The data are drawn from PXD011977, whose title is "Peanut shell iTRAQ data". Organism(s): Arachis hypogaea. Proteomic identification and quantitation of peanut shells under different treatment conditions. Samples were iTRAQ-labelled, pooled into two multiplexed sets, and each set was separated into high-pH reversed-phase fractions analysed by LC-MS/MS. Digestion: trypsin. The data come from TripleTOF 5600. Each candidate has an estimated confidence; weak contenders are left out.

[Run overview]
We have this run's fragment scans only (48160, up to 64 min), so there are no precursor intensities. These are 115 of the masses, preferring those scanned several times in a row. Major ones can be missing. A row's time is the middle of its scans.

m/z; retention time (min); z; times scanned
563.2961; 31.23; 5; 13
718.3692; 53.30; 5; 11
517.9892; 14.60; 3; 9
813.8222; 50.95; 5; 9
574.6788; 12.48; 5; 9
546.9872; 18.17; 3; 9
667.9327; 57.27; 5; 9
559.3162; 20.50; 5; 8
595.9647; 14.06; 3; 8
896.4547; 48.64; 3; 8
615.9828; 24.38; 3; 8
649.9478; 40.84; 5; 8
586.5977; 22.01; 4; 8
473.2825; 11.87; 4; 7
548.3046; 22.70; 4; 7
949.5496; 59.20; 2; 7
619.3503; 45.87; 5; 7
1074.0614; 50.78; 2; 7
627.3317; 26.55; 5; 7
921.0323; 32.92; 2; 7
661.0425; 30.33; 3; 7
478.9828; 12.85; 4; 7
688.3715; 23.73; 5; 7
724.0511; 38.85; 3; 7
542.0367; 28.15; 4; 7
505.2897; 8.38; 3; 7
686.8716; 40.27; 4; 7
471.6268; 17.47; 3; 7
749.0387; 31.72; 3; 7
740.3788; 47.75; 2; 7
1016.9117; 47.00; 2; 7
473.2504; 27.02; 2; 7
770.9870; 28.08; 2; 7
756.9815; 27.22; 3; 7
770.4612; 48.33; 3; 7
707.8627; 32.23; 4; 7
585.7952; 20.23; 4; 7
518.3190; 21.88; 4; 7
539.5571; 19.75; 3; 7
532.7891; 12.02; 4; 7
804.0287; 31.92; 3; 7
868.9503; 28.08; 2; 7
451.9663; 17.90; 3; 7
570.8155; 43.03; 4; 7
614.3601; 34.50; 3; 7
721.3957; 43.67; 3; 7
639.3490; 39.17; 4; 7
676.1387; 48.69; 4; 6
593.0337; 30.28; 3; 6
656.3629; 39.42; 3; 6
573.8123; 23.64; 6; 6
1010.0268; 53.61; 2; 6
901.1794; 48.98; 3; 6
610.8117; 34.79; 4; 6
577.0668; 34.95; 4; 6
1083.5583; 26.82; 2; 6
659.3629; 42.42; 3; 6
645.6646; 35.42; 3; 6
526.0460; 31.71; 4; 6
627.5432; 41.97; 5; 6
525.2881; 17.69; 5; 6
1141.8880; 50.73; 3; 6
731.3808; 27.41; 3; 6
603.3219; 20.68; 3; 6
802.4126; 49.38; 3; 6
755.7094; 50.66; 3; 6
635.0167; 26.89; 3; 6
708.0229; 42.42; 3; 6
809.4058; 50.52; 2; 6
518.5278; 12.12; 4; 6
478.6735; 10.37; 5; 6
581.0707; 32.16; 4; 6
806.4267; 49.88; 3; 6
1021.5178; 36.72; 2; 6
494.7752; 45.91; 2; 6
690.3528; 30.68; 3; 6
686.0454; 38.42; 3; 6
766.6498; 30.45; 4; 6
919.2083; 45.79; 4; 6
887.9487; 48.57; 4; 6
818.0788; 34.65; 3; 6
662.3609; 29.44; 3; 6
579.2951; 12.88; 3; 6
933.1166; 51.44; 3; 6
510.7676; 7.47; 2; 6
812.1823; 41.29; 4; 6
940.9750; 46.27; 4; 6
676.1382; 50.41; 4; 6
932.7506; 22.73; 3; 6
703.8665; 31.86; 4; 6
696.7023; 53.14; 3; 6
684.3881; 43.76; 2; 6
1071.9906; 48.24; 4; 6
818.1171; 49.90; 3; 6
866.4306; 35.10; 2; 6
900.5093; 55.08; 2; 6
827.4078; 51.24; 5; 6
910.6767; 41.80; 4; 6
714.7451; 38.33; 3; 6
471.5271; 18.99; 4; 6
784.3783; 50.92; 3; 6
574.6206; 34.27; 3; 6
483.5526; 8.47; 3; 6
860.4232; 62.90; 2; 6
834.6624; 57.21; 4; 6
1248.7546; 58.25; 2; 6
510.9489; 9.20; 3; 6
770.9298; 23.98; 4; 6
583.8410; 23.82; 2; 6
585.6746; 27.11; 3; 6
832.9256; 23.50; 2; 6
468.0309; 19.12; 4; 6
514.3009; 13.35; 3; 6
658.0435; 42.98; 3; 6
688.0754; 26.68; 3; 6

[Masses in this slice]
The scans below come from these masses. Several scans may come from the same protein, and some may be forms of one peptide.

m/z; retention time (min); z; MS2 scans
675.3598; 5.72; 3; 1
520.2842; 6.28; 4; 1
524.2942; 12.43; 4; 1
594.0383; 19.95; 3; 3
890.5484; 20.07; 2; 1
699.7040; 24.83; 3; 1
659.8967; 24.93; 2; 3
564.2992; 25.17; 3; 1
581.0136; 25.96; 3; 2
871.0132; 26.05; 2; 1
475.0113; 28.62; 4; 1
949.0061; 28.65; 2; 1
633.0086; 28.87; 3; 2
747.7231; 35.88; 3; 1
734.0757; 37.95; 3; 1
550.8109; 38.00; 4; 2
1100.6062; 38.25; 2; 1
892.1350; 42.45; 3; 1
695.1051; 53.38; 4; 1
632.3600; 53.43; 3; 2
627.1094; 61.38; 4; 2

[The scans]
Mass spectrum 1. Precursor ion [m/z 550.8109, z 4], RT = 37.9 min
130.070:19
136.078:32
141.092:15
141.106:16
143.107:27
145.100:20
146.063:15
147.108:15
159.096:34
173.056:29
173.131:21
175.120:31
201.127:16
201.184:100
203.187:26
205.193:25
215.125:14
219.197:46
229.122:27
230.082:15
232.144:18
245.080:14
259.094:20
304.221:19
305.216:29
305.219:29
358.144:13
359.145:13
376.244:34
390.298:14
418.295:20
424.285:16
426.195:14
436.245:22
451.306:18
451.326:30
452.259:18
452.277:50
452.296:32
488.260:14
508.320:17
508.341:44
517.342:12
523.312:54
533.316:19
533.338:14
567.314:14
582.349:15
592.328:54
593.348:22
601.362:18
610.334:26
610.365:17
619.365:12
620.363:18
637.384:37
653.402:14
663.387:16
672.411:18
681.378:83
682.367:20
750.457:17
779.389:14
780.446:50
Matched peaks:
* 451.306 = y1 +K[+304.2054]
* 508.341 = y2 +G
* 637.384 = y3 +E
* 750.457 = y4 +I
* 452.277 = b1 +[+304.2054]-F
* 523.312 = b2 +A
* 610.334 = b3 +S
* 681.378 = b4 +A
* 780.446 = b5 +V
* 619.365 = y3-H2O
* 620.363 = y3-NH3
* 592.328 = b3-H2O
* 424.285 = a1
* 582.349 = a3
Candidates, best first: {"[+304.2054]-FASAVLDGGQISIEGK[+304.2054]": "99%"}
From: a variant or close relative of D-3-phosphoglycerate dehydrogenase (Ahy_B09g099960, A0A444XV99)

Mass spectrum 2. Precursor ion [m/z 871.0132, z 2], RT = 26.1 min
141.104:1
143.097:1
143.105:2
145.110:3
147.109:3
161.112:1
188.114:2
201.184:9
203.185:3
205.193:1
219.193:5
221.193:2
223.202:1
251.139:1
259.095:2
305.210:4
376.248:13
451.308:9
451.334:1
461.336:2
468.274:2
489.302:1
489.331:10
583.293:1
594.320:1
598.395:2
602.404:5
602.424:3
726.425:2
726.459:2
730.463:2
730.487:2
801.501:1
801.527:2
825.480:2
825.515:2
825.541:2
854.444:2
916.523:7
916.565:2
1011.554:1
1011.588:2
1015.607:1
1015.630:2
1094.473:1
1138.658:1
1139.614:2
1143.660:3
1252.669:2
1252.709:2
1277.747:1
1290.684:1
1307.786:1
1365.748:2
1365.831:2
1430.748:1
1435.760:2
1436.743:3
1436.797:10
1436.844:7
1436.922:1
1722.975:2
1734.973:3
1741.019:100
Matched peaks:
* 598.395 = y2 +FK[+304.2054]
* 726.459 = y3 +Q
* 825.515 = y4 +V
* 1011.588 = y6 +AD
* 1139.614 = y7 +Q
* 1252.709 = y8 +I
* 1365.831 = y9 +L
* 376.248 = b1 +[+304.2054]-A
* 489.331 = b2 +L
* 602.424 = b3 +I
* 730.487 = b4 +Q
* 801.501 = b5 +A
* 916.523 = b6 +D
* 1015.607 = b7 +V
* 1143.660 = b8 +Q
* 461.336 = a2
* 305.210 = tag ion
Candidates, best first: {"[+304.2054]-ALIQADVQFK[+304.2054]": "99%"}
From: Signal recognition particle 54 kDa protein (Ahy_B05g074560, A0A444YZJ2)

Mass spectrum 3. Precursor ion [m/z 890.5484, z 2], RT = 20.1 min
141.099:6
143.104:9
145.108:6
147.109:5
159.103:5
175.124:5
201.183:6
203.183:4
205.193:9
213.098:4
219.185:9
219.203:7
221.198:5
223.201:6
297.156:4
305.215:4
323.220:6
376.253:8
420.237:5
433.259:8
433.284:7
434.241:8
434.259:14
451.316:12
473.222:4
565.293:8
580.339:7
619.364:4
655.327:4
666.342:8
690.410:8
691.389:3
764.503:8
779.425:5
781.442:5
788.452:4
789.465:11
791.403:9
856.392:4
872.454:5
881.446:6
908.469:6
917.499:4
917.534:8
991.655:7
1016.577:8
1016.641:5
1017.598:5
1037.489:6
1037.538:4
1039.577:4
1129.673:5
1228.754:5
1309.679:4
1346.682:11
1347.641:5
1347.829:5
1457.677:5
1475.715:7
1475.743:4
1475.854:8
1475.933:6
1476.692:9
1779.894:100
Matched peaks:
* 451.316 = y1 +K[+304.2054]
* 991.655 = y7
* 1347.829 = y11
* 619.364 = b3 +[+304.2054]-QSV
* 690.410 = b4 +A
* 789.465 = b5 +V
* 917.534 = b7 +GA
* 1129.673 = b9 +VI
* 1228.754 = b10 +V
Candidates, best first: {"[+304.2054]-QSVAVGAVIVTK[+304.2054]": "90%"}
From: Signal recognition particle 54 kDa protein (Ahy_B05g074560, A0A444YZJ2)

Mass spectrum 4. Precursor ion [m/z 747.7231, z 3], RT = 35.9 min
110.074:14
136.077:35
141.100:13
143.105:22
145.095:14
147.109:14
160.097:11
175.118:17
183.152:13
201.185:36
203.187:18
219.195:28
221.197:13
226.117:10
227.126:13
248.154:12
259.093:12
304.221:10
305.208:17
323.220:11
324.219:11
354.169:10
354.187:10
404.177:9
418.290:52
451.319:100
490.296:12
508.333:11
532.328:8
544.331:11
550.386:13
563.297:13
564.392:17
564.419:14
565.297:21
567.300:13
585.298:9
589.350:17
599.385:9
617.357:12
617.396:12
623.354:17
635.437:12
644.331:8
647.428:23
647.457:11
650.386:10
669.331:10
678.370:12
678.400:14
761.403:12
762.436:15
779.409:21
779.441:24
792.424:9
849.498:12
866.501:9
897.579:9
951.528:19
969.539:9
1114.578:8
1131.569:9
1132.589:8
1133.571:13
Matched peaks:
* 451.319 = y1 +K[+304.2054]
* 550.386 = y2 +V
* 647.428 = y3 +P
* 324.219 = y3++
* 849.498 = y5 +SD
* 418.290 = b1 +[+304.2054]-I
* 969.539 = b6
* 1132.589 = b7 +Y
* 951.528 = b6-H2O
* 1114.578 = b7-H2O
* 136.077 = immonium Y
* 305.208 = tag ion
Candidates, best first: {"[+304.2054]-IPFYGSYMESDPVK[+304.2054]": "99%"}
From: Signal recognition particle 54 kDa protein (Ahy_B05g074560, A0A444YZJ2)

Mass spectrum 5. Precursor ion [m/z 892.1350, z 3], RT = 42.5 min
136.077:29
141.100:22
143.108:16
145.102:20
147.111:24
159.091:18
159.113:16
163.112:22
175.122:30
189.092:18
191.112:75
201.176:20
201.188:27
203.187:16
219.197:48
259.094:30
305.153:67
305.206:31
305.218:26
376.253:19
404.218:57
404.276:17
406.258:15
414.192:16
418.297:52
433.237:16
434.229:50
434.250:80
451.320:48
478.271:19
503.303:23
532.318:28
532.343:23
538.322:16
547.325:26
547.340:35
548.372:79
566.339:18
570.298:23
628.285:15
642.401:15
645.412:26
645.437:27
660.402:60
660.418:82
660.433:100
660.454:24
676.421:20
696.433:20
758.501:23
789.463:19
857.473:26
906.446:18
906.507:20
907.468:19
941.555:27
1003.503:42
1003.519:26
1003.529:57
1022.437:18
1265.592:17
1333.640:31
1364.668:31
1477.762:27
Matched peaks:
* 175.122 = y1 +R
* 434.229 = y4 +GTT
* 1003.519 = y9
* 1333.640 = y12 +SDQ
* 434.250 = b1 +[+304.2054]-E
* 547.340 = b2 +I
* 660.418 = b3 +L
* 941.555 = b6 +PPS
* 642.401 = b3-H2O
* 406.258 = a1
Candidates, best first: {"[+304.2054]-EILPPSLTSVSDQPPLFDGTTR": "90%"}
From: glutathione transferase (Ahy_B02g059269, A0A445AGE9)

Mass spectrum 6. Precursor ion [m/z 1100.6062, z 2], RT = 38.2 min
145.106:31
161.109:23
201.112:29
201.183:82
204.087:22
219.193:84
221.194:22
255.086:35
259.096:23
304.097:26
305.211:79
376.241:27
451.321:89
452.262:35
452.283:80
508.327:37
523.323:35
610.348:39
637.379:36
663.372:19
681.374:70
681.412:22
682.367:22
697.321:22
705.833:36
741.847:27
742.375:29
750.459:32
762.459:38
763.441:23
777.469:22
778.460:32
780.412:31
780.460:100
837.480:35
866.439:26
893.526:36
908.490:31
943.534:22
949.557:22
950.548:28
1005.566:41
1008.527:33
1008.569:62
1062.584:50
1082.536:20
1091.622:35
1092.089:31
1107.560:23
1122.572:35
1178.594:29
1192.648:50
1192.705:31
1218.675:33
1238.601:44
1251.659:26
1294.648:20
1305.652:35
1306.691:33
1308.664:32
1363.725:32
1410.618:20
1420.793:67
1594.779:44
The same neutral mass as scan 1, at another charge and at about the same time. Recurring here: scan 1's b1, b2, b3, b4, b5, y3 and y4.
Matched peaks:
* 451.321 = y1 +K[+304.2054]
* 637.379 = y3 +EG
* 750.459 = y4 +I
* 1192.705 = y9
* 1420.793 = y11 +LD
* 452.283 = b1 +[+304.2054]-F
* 523.323 = b2 +A
* 610.348 = b3 +S
* 681.374 = b4 +A
* 780.460 = b5 +V
* 893.526 = b6 +L
* 1008.569 = b7 +D
* 663.372 = b4-H2O
* 762.459 = b5-H2O
* 1091.622 = prec-H2O++
* 305.211 = tag ion
Candidates, best first: {"[+304.2054]-FASAVLDGGQISIEGK[+304.2054]": "99%"}
From: a variant or close relative of D-3-phosphoglycerate dehydrogenase (Ahy_B09g099960, A0A444XV99)

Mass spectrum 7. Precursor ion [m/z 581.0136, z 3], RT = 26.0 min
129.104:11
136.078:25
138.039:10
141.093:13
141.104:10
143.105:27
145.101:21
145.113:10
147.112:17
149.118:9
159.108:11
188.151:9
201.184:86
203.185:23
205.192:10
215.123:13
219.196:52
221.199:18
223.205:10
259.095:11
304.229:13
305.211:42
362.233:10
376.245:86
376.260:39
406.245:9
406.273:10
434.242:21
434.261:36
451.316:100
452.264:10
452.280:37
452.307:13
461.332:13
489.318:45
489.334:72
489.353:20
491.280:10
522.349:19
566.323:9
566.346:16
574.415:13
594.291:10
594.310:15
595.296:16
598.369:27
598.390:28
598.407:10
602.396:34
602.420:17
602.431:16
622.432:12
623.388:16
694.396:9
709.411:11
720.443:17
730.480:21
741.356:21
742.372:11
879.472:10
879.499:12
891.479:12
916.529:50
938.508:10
The same neutral mass as scan 2, at another charge and at about the same time. Recurring here: scan 2's b1, b2, b3, b4, b6 and y2.
Matched peaks:
* 451.316 = y1 +K[+304.2054]
* 598.390 = y2 +F
* 376.245 = b1 +[+304.2054]-A
* 489.334 = b2 +L
* 602.420 = b3 +I
* 730.480 = b4 +Q
* 916.529 = b6 +AD
* 709.411 = y3-NH3
* 461.332 = a2
* 574.415 = a3
* 305.211 = tag ion
Candidates, best first: {"[+304.2054]-ALIQADVQFK[+304.2054]": "99%"}
From: Signal recognition particle 54 kDa protein (Ahy_B05g074560, A0A444YZJ2)

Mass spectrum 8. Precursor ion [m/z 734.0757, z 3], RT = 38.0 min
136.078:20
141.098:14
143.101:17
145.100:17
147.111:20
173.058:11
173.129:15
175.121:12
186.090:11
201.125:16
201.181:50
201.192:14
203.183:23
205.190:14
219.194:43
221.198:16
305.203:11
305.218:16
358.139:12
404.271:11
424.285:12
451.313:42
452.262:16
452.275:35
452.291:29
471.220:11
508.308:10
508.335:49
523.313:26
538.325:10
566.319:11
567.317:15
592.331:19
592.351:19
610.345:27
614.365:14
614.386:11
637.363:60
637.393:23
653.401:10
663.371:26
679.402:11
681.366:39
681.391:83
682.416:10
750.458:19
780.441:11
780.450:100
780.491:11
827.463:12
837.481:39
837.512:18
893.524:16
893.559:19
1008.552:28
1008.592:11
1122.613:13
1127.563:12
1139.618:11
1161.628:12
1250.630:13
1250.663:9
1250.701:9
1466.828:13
The same neutral mass as scan 6, at another charge and at about the same time. Shared peaks include scan 6's b2, b3, b5, b6, b7, y1, y3 and y4.
Matched peaks:
* 451.313 = y1 +K[+304.2054]
* 508.335 = y2 +G
* 637.393 = y3 +E
* 750.458 = y4 +I
* 837.512 = y5 +S
* 452.275 = b1 +[+304.2054]-F
* 523.313 = b2 +A
* 610.345 = b3 +S
* 681.391 = b4 +A
* 780.450 = b5 +V
* 893.524 = b6 +L
* 1008.552 = b7 +D
* 1122.613 = b9 +GG
* 1250.663 = b10 +Q
* 592.331 = b3-H2O
* 663.371 = b4-H2O
* 424.285 = a1
Candidates, best first: {"[+304.2054]-FASAVLDGGQISIEGK[+304.2054]": "99%"}
From: a variant or close relative of D-3-phosphoglycerate dehydrogenase (Ahy_B09g099960, A0A444XV99)

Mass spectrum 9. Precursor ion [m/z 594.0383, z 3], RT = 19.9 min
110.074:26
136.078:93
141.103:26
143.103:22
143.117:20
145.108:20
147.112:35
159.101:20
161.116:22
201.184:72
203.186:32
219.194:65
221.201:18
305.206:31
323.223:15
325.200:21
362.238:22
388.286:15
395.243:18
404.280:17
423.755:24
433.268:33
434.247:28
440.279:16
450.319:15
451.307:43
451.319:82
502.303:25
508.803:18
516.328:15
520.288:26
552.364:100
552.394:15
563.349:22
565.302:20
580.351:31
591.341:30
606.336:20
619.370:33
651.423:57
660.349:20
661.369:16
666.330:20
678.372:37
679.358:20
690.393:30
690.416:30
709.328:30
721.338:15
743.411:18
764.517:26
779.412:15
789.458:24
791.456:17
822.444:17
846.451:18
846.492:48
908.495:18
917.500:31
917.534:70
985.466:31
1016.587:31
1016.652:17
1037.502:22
Same neutral mass as scan 3, in a different charge state and at about the same time. Recurring here: scan 3's b3, b4, b7 and y1.
Matched peaks:
* 451.319 = y1 +K[+304.2054]
* 552.364 = y2 +T
* 651.423 = y3 +V
* 764.517 = y4 +I
* 433.268 = b1 +[+304.2054]-Q
* 619.370 = b3 +SV
* 690.416 = b4 +A
* 846.492 = b6 +VG
* 917.534 = b7 +A
* 1016.587 = b8 +V
Candidates, best first: {"[+304.2054]-QSVAVGAVIVTK[+304.2054]": "99%"}
From: Signal recognition particle 54 kDa protein (Ahy_B05g074560, A0A444YZJ2)

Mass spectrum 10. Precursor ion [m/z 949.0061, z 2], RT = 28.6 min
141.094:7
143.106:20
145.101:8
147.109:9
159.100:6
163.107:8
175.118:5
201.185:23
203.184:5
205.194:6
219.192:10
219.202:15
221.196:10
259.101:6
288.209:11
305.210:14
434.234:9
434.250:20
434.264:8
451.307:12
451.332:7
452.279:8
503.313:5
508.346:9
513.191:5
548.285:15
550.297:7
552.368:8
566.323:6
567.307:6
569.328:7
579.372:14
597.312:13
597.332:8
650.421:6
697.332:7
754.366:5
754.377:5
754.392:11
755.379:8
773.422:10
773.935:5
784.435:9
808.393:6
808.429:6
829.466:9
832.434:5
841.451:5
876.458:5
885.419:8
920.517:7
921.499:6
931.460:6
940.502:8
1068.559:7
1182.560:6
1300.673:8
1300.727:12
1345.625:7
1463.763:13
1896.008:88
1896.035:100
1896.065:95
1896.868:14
Matched peaks:
* 451.307 = y1 +K[+304.2054]
* 552.368 = y2 +T
* 829.466 = y4 +NY
* 1300.727 = y8
* 1463.763 = y9 +Y
* 434.250 = b1 +[+304.2054]-E
* 597.312 = b2 +Y
* 808.429 = b4 +PN
* 921.499 = b5 +L
* 1068.559 = b6 +F
* 569.328 = a2
* 940.502 = prec-NH3++
* 305.210 = tag ion
Candidates, best first: {"[+304.2054]-EYPNLFNYTK[+304.2054]": "90%"}
From: GST C-terminal domain-containing protein (Ahy_B04g070758, A0A444ZJ26)

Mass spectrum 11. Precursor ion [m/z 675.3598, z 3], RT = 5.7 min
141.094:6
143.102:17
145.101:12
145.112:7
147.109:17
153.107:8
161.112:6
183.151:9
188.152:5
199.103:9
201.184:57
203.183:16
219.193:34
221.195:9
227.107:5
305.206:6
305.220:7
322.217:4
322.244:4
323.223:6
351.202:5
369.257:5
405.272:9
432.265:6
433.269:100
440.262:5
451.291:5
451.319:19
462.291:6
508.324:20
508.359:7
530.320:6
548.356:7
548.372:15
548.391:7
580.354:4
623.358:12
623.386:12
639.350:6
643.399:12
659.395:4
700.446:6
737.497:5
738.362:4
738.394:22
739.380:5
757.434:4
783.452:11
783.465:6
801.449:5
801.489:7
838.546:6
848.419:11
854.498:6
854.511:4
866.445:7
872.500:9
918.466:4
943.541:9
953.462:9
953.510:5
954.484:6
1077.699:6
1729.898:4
Matched peaks:
* 451.319 = y1 +K[+304.2054]
* 623.358 = y3 +DG
* 738.394 = y4 +D
* 866.445 = y5 +Q
* 953.462 = y6 +S
* 433.269 = b1 +[+304.2054]-Q
* 530.320 = b2 +P
* 643.399 = b3 +I
* 801.489 = b5 +GT
* 872.500 = b6 +A
* 943.541 = b7 +A
* 848.419 = y5-H2O
* 739.380 = y12-NH3++
* 783.465 = b5-H2O
* 854.498 = b6-H2O
* 405.272 = a1
Candidates, best first: {"[+304.2054]-QPIGTAAQSQDDGK[+304.2054]": "99%"}
From: a variant or close relative of Aquaporin (Ahy_B07g087877, A0A444YD85)

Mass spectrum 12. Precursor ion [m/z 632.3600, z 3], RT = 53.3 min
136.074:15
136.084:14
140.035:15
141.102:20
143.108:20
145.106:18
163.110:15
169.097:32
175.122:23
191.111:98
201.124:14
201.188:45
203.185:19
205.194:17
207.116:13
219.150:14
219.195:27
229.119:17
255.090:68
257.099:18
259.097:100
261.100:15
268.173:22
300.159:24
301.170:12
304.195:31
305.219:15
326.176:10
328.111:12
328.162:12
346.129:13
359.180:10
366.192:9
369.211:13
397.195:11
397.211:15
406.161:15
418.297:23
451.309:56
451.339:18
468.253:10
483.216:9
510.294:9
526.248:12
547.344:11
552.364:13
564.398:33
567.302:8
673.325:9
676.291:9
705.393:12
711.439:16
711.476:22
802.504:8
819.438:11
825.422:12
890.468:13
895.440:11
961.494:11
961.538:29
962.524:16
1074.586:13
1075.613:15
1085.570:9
Matched peaks:
* 564.398 = y2 +LK[+304.2054]
* 711.476 = y3 +F
* 300.159 = b3 +IGE
* 510.294 = b5 +IP
* 1085.570 = b10
Candidates, best first: {"IGEIPAVEEFVFLK[+304.2054]": "55%", "another sequence or form": "45%"}
From: D-3-phosphoglycerate dehydrogenase (Ahy_B09g099960, A0A444XV99), if the peptide is right

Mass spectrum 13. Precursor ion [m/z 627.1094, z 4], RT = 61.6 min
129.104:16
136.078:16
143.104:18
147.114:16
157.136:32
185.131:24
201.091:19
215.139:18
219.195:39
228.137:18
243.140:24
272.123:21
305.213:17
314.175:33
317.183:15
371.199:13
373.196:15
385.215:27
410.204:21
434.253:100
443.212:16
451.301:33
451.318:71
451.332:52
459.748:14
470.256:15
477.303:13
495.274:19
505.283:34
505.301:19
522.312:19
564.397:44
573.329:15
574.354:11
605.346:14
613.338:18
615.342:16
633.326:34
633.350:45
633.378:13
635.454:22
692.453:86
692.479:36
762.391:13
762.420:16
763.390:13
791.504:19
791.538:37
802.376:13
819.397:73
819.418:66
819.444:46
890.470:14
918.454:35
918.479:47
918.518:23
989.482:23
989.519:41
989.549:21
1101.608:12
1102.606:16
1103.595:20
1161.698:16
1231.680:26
Matched peaks:
* 451.318 = y1 +K[+304.2054]
* 564.397 = y2 +L
* 692.453 = y4 +GA
* 791.538 = y5 +V
* 1161.698 = y9
* 434.253 = b1 +[+304.2054]-E
* 505.301 = b2 +A
* 633.350 = b3 +Q
* 762.391 = b4 +E
* 819.418 = b5 +G
* 918.479 = b6 +V
* 989.519 = b7 +A
* 1102.606 = b8 +I
* 615.342 = b3-H2O
* 802.376 = b5-NH3
* 477.303 = a2
* 605.346 = a3
* 272.123 = int(AEA)
* 443.212 = int(EIAE)
* 305.213 = tag ion
Candidates, best first: {"[+304.2054]-EAQEGVAIEIAEAVVGALK[+304.2054]": "99%"}
From: D-3-phosphoglycerate dehydrogenase (Ahy_B09g099960, A0A444XV99)

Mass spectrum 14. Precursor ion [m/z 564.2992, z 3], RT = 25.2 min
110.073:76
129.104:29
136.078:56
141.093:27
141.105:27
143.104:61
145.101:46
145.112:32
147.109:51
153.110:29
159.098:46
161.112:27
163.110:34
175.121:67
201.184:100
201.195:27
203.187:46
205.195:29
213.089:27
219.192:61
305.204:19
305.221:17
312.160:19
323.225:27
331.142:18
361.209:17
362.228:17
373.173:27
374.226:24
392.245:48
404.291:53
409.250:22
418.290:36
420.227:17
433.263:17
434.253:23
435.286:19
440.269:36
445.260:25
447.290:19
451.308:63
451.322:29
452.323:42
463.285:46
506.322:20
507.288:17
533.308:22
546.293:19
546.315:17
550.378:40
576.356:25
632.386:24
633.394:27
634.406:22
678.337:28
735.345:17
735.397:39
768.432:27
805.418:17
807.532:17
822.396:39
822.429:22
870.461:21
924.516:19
Matched peaks:
* 175.121 = y1 +R
* 735.397 = y7
* 822.396 = y8 +S
* 392.245 = b1 +[+304.2054]-S
* 463.285 = b2 +A
* 768.432 = b5 +TFG
* 546.293 = y5-NH3
* 546.315 = b3-H2O
* 435.286 = a2
Candidates, best first: {"[+304.2054]-SATFGVSGDGFIAR via the M+2 peak": "45%", "another sequence or form": "55%"}
From: Pectinesterase (Ahy_B03g065807, A0A445A2F0), if the peptide is right

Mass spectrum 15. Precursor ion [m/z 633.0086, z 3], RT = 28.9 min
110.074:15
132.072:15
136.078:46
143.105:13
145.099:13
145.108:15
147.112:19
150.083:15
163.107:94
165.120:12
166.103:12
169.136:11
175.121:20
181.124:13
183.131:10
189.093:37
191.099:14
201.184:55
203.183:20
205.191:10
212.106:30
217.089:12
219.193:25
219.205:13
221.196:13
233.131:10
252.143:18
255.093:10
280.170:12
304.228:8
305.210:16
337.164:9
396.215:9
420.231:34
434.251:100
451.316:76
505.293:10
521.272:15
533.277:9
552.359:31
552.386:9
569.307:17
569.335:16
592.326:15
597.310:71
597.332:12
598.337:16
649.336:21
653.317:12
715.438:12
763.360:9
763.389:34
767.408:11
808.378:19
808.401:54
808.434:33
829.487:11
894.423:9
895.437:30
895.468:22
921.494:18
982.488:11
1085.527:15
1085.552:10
The same neutral mass as scan 10, at another charge and at about the same time. Shared peaks include that scan's b1, b2, b5, y1 and y2.
Matched peaks:
* 451.316 = y1 +K[+304.2054]
* 552.359 = y2 +T
* 715.438 = y3 +Y
* 829.487 = y4 +N
* 434.251 = b1 +[+304.2054]-E
* 597.310 = b2 +Y
* 808.401 = b4 +PN
* 921.494 = b5 +L
* 569.335 = a2
* 136.078 = immonium Y
* 305.210 = tag ion
Candidates, best first: {"[+304.2054]-EYPNLFNYTK[+304.2054]": "99%"}
From: GST C-terminal domain-containing protein (Ahy_B04g070758, A0A444ZJ26)

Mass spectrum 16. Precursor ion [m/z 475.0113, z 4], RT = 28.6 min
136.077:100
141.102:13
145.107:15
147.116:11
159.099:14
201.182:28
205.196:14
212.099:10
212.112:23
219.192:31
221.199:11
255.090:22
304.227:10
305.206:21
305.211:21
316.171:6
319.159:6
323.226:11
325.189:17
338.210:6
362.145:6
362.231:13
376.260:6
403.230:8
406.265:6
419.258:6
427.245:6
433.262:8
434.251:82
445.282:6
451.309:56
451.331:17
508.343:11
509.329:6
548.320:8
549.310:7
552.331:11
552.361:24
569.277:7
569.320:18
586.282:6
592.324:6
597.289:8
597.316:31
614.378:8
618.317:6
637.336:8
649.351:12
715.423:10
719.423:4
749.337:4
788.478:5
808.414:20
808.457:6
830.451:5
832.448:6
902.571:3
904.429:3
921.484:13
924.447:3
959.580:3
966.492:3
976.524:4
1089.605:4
The same neutral mass as scan 15, in a different charge state and at about the same time. Shared peaks include that scan's b1, b2, b4, b5, y1, y2 and y3.
Matched peaks:
* 451.309 = y1 +K[+304.2054]
* 552.361 = y2 +T
* 715.423 = y3 +Y
* 976.524 = y5 +FN
* 1089.605 = y6 +L
* 434.251 = b1 +[+304.2054]-E
* 597.316 = b2 +Y
* 808.414 = b4 +PN
* 921.484 = b5 +L
* 406.265 = a1
* 569.320 = a2
* 136.077 = immonium Y
* 305.211 = tag ion
Candidates, best first: {"[+304.2054]-EYPNLFNYTK[+304.2054]": "99%"}
From: GST C-terminal domain-containing protein (Ahy_B04g070758, A0A444ZJ26)

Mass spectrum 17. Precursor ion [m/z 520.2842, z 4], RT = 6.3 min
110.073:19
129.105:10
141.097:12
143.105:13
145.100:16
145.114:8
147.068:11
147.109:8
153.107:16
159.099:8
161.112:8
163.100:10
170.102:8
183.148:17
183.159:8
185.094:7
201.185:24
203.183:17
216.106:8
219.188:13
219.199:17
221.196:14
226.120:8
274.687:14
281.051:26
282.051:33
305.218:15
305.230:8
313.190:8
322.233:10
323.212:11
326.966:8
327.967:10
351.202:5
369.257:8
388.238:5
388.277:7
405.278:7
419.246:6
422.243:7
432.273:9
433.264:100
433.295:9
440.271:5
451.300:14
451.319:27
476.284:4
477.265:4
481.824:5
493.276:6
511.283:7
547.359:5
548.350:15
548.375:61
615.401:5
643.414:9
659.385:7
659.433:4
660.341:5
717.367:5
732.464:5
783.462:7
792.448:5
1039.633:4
Matched peaks:
* 451.319 = y1 +K[+304.2054]
* 548.375 = y2 +P
* 274.687 = y2++
* 792.448 = y4 +DE
* 433.264 = b1 +[+304.2054]-Q
* 643.414 = b3 +PI
* 783.462 = b5-H2O
* 405.278 = a1
Candidates, best first: {"[+304.2054]-QPIGTAAQSQDEPK[+304.2054]": "90%"}
From: Aquaporin (Ahy_B07g087877, A0A444YD85)

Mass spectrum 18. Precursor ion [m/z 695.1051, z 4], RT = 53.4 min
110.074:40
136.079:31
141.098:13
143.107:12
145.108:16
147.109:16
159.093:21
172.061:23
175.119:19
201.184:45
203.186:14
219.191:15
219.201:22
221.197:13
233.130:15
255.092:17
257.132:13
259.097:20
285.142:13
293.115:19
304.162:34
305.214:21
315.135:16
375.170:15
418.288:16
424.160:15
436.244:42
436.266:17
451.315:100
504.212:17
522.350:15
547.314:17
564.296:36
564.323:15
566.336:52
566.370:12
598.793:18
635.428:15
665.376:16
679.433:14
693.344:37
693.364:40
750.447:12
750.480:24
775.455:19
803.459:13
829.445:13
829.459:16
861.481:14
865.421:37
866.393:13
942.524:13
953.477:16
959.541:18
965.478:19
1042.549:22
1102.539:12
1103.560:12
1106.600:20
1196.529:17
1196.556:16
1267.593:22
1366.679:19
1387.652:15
Matched peaks:
* 451.315 = y1 +K[+304.2054]
* 566.336 = y2 +D
* 679.433 = y3 +L
* 750.480 = y4 +A
* 564.323 = b2 +[+304.2054]-MQ
* 693.364 = b3 +E
* 953.477 = b5 +PY
* 1196.556 = b7 +NE
* 1267.593 = b8 +A
* 1366.679 = b9 +V
* 665.376 = a3
* 375.170 = int(PYN)
* 504.212 = int(EPYN)
* 136.079 = immonium Y
* 305.214 = tag ion
Candidates, best first: {"[+304.2054]-MQEPYNEAVQQLYEALDK[+304.2054]": "99%"}
From: GST C-terminal domain-containing protein (Ahy_B04g070758, A0A444ZJ26)

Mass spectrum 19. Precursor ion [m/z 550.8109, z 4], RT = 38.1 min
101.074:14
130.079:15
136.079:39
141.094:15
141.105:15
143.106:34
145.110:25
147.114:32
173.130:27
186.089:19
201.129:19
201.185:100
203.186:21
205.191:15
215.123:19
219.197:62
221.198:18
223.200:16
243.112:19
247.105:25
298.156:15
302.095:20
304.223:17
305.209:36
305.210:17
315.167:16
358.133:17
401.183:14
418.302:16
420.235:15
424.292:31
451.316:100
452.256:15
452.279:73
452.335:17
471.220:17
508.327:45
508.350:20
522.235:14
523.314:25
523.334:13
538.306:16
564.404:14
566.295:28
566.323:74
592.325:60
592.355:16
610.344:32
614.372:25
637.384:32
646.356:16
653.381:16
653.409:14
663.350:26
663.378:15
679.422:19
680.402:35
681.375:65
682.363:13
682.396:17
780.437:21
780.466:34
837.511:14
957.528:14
Same precursor as scan 1 and at about the same time. Shared peaks include scan 1's b1, b2, b3, b4, y1 and y3.
Matched peaks:
* 451.316 = y1 +K[+304.2054]
* 637.384 = y3 +EG
* 837.511 = y5 +SI
* 420.235 = y14++++
* 452.279 = b1 +[+304.2054]-F
* 523.314 = b2 +A
* 610.344 = b3 +S
* 681.375 = b4 +A
* 780.466 = b5 +V
* 663.378 = b4-H2O
* 424.292 = a1
* 358.133 = int(DGGQ)
* 305.210 = tag ion
Candidates, best first: {"[+304.2054]-FASAVLDGGQISIEGK[+304.2054]": "99%"}
From: a variant or close relative of D-3-phosphoglycerate dehydrogenase (Ahy_B09g099960, A0A444XV99)

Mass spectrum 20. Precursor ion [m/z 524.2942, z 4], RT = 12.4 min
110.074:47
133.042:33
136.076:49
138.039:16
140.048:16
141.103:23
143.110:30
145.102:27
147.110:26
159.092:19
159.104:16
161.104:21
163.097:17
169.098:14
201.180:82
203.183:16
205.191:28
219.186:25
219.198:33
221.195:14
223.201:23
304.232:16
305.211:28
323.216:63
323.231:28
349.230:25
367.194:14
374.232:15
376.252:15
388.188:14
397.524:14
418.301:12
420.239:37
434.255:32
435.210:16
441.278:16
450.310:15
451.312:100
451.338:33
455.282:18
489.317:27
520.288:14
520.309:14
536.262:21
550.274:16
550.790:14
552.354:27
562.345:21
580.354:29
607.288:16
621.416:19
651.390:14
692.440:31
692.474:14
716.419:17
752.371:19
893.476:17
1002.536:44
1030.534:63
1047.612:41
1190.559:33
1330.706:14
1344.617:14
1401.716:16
Matched peaks:
* 451.312 = y1 +K[+304.2054]
* 621.416 = y3 +GI
* 420.239 = b1 +[+304.2054]-D
* 893.476 = b5
* 1030.534 = b6 +H
* 1190.559 = b7 +C[+57.0215]
* 397.524 = b7+++
* 1047.612 = y7-NH3
* 1002.536 = a6
* 110.074 = immonium H
* 133.042 = immonium C(cam)
* 136.076 = immonium Y
* 305.211 = tag ion
Candidates, best first: {"[+304.2054]-DRPYGHC[+57.0215]LVAGIK[+304.2054]": "98%"}
From: 60S ribosomal protein L27 (Ahy_B01g055831, A0A445AX87)

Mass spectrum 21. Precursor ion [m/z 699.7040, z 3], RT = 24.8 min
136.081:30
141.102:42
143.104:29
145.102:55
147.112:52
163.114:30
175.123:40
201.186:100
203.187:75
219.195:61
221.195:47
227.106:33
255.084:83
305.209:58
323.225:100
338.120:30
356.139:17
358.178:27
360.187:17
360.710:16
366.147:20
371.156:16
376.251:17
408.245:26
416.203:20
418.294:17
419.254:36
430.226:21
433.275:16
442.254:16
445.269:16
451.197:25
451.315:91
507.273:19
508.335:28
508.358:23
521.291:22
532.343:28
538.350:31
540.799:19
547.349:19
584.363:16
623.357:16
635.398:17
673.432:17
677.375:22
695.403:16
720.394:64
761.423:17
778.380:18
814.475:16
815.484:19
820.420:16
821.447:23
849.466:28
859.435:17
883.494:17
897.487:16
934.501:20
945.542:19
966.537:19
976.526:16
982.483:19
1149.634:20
Matched peaks:
* 451.315 = y1 +K[+304.2054]
* 538.350 = y2 +S
* 635.398 = y3 +P
* 433.275 = b1 +[+304.2054]-Q
* 821.447 = b5
* 305.209 = tag ion
Candidates, best first: {"[+304.2054]-QAVM[+15.9949]AIGVDEQPSK[+304.2054]": "90%"}
From: D-3-phosphoglycerate dehydrogenase (Ahy_B09g099960, A0A444XV99)

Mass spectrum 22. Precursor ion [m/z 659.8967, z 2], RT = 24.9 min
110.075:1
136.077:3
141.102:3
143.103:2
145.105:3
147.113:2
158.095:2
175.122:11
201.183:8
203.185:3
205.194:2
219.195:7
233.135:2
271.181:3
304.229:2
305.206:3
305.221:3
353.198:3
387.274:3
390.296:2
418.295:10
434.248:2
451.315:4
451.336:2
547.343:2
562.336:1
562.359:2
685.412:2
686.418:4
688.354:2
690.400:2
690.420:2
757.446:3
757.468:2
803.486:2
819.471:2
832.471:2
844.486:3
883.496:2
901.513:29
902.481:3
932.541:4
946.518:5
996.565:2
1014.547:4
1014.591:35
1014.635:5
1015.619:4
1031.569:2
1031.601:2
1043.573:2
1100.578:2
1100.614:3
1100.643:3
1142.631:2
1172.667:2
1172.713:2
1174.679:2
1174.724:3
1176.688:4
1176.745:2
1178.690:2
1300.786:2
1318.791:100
Matched peaks:
* 175.122 = y1 +R
* 387.274 = y3 +VL
* 686.418 = y6 +GIE
* 757.446 = y7 +A
* 844.486 = y8 +S
* 901.513 = y9 +G
* 418.295 = b1 +[+304.2054]-L
* 562.359 = b3 +GS
* 690.400 = b5 +AG
* 803.486 = b6 +I
* 932.541 = b7 +E
* 1031.601 = b8 +V
* 158.095 = y1-NH3
* 271.181 = y2-NH3
* 883.496 = y9-H2O
* 390.296 = a1
* 1318.791 = prec
Candidates, best first: {"[+304.2054]-LGSAGIEVLR": "99%"}
From: a variant or close relative of D-3-phosphoglycerate dehydrogenase (Ahy_B09g099960, A0A444XV99)

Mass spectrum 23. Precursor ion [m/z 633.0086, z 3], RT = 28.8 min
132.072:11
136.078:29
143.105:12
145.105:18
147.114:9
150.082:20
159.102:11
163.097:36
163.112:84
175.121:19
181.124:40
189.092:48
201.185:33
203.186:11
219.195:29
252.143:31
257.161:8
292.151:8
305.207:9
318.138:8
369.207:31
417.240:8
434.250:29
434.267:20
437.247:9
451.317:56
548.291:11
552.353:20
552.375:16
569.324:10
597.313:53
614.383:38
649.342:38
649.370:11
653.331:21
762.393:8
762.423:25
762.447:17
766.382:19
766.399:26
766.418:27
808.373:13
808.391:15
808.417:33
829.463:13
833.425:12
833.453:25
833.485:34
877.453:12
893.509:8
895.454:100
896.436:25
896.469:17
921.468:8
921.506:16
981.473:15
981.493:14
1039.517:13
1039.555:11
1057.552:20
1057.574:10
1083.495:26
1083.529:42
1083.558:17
The same precursor as scan 15 and at about the same time. Recurring here: scan 15's b1, b2, b4, b5 and y1.
Matched peaks:
* 451.317 = y1 +K[+304.2054]
* 552.375 = y2 +T
* 829.463 = y4 +NY
* 434.250 = b1 +[+304.2054]-E
* 597.313 = b2 +Y
* 808.417 = b4 +PN
* 921.506 = b5 +L
* 569.324 = a2
* 136.078 = immonium Y
Candidates, best first: {"[+304.2054]-EYPNLFNYTK[+304.2054]": "99%"}
From: GST C-terminal domain-containing protein (Ahy_B04g070758, A0A444ZJ26)

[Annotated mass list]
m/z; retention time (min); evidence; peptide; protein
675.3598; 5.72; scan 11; [+304.2054]-QPIGTAAQSQDDGK[+304.2054]; a variant or close relative of Aquaporin (A0A444YD85)
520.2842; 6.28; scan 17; [+304.2054]-QPIGTAAQSQDEPK[+304.2054]; Aquaporin (A0A444YD85)
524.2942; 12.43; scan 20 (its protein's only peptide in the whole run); [+304.2054]-DRPYGHC[+57.0215]LVAGIK[+304.2054]; 60S ribosomal protein L27 (A0A445AX87) (rests on one peptide)
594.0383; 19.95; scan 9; [+304.2054]-QSVAVGAVIVTK[+304.2054]; Signal recognition particle 54 kDa protein (A0A444YZJ2)
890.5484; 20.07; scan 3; [+304.2054]-QSVAVGAVIVTK[+304.2054]; Signal recognition particle 54 kDa protein (A0A444YZJ2)
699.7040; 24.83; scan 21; [+304.2054]-QAVM[+15.9949]AIGVDEQPSK[+304.2054]; D-3-phosphoglycerate dehydrogenase (A0A444XV99)
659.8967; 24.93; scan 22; [+304.2054]-LGSAGIEVLR; a variant or close relative of D-3-phosphoglycerate dehydrogenase (A0A444XV99)
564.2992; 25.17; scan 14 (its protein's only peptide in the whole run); [+304.2054]-SATFGVSGDGFIAR via the M+2 peak (only a guess); Pectinesterase (A0A445A2F0), if the peptide is right (rests on one peptide)
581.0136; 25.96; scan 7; [+304.2054]-ALIQADVQFK[+304.2054]; Signal recognition particle 54 kDa protein (A0A444YZJ2)
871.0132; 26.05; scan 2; [+304.2054]-ALIQADVQFK[+304.2054]; Signal recognition particle 54 kDa protein (A0A444YZJ2)
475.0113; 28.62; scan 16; [+304.2054]-EYPNLFNYTK[+304.2054]; GST C-terminal domain-containing protein (A0A444ZJ26)
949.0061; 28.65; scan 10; [+304.2054]-EYPNLFNYTK[+304.2054]; GST C-terminal domain-containing protein (A0A444ZJ26)
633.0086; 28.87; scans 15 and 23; [+304.2054]-EYPNLFNYTK[+304.2054]; GST C-terminal domain-containing protein (A0A444ZJ26)
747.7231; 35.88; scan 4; [+304.2054]-IPFYGSYMESDPVK[+304.2054]; Signal recognition particle 54 kDa protein (A0A444YZJ2)
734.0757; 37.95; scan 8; [+304.2054]-FASAVLDGGQISIEGK[+304.2054]; a variant or close relative of D-3-phosphoglycerate dehydrogenase (A0A444XV99)
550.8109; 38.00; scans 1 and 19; [+304.2054]-FASAVLDGGQISIEGK[+304.2054]; a variant or close relative of D-3-phosphoglycerate dehydrogenase (A0A444XV99)
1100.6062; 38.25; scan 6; [+304.2054]-FASAVLDGGQISIEGK[+304.2054]; a variant or close relative of D-3-phosphoglycerate dehydrogenase (A0A444XV99)
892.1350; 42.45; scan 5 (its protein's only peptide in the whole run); [+304.2054]-EILPPSLTSVSDQPPLFDGTTR; glutathione transferase (A0A445AGE9) (rests on one peptide)
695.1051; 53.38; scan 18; [+304.2054]-MQEPYNEAVQQLYEALDK[+304.2054]; GST C-terminal domain-containing protein (A0A444ZJ26)
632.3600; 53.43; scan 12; IGEIPAVEEFVFLK[+304.2054] (uncertain); D-3-phosphoglycerate dehydrogenase (A0A444XV99), if the peptide is right
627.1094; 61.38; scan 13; [+304.2054]-EAQEGVAIEIAEAVVGALK[+304.2054]; D-3-phosphoglycerate dehydrogenase (A0A444XV99)

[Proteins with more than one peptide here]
- Scans 1, 6, 8, 13, 19, 21 and 22: 4 peptides of D-3-phosphoglycerate dehydrogenase (Ahy_B09g099960, A0A444XV99) or of its close relatives. Scan 12 may belong here too.
- Scans 2, 3, 4, 7 and 9: 3 peptides of Signal recognition particle 54 kDa protein (Ahy_B05g074560, A0A444YZJ2). These scans cover residues 38-47, 157-170 and 238-249 of its 464 residues.
- Scans 10, 15, 16, 18 and 23: 2 peptides of GST C-terminal domain-containing protein (Ahy_B04g070758, A0A444ZJ26). These scans cover residues 199-216 and 263-272 of its 325 residues.
- Scans 11 and 17: 2 peptides of Aquaporin (Ahy_B07g087877, A0A444YD85) or of its close relatives.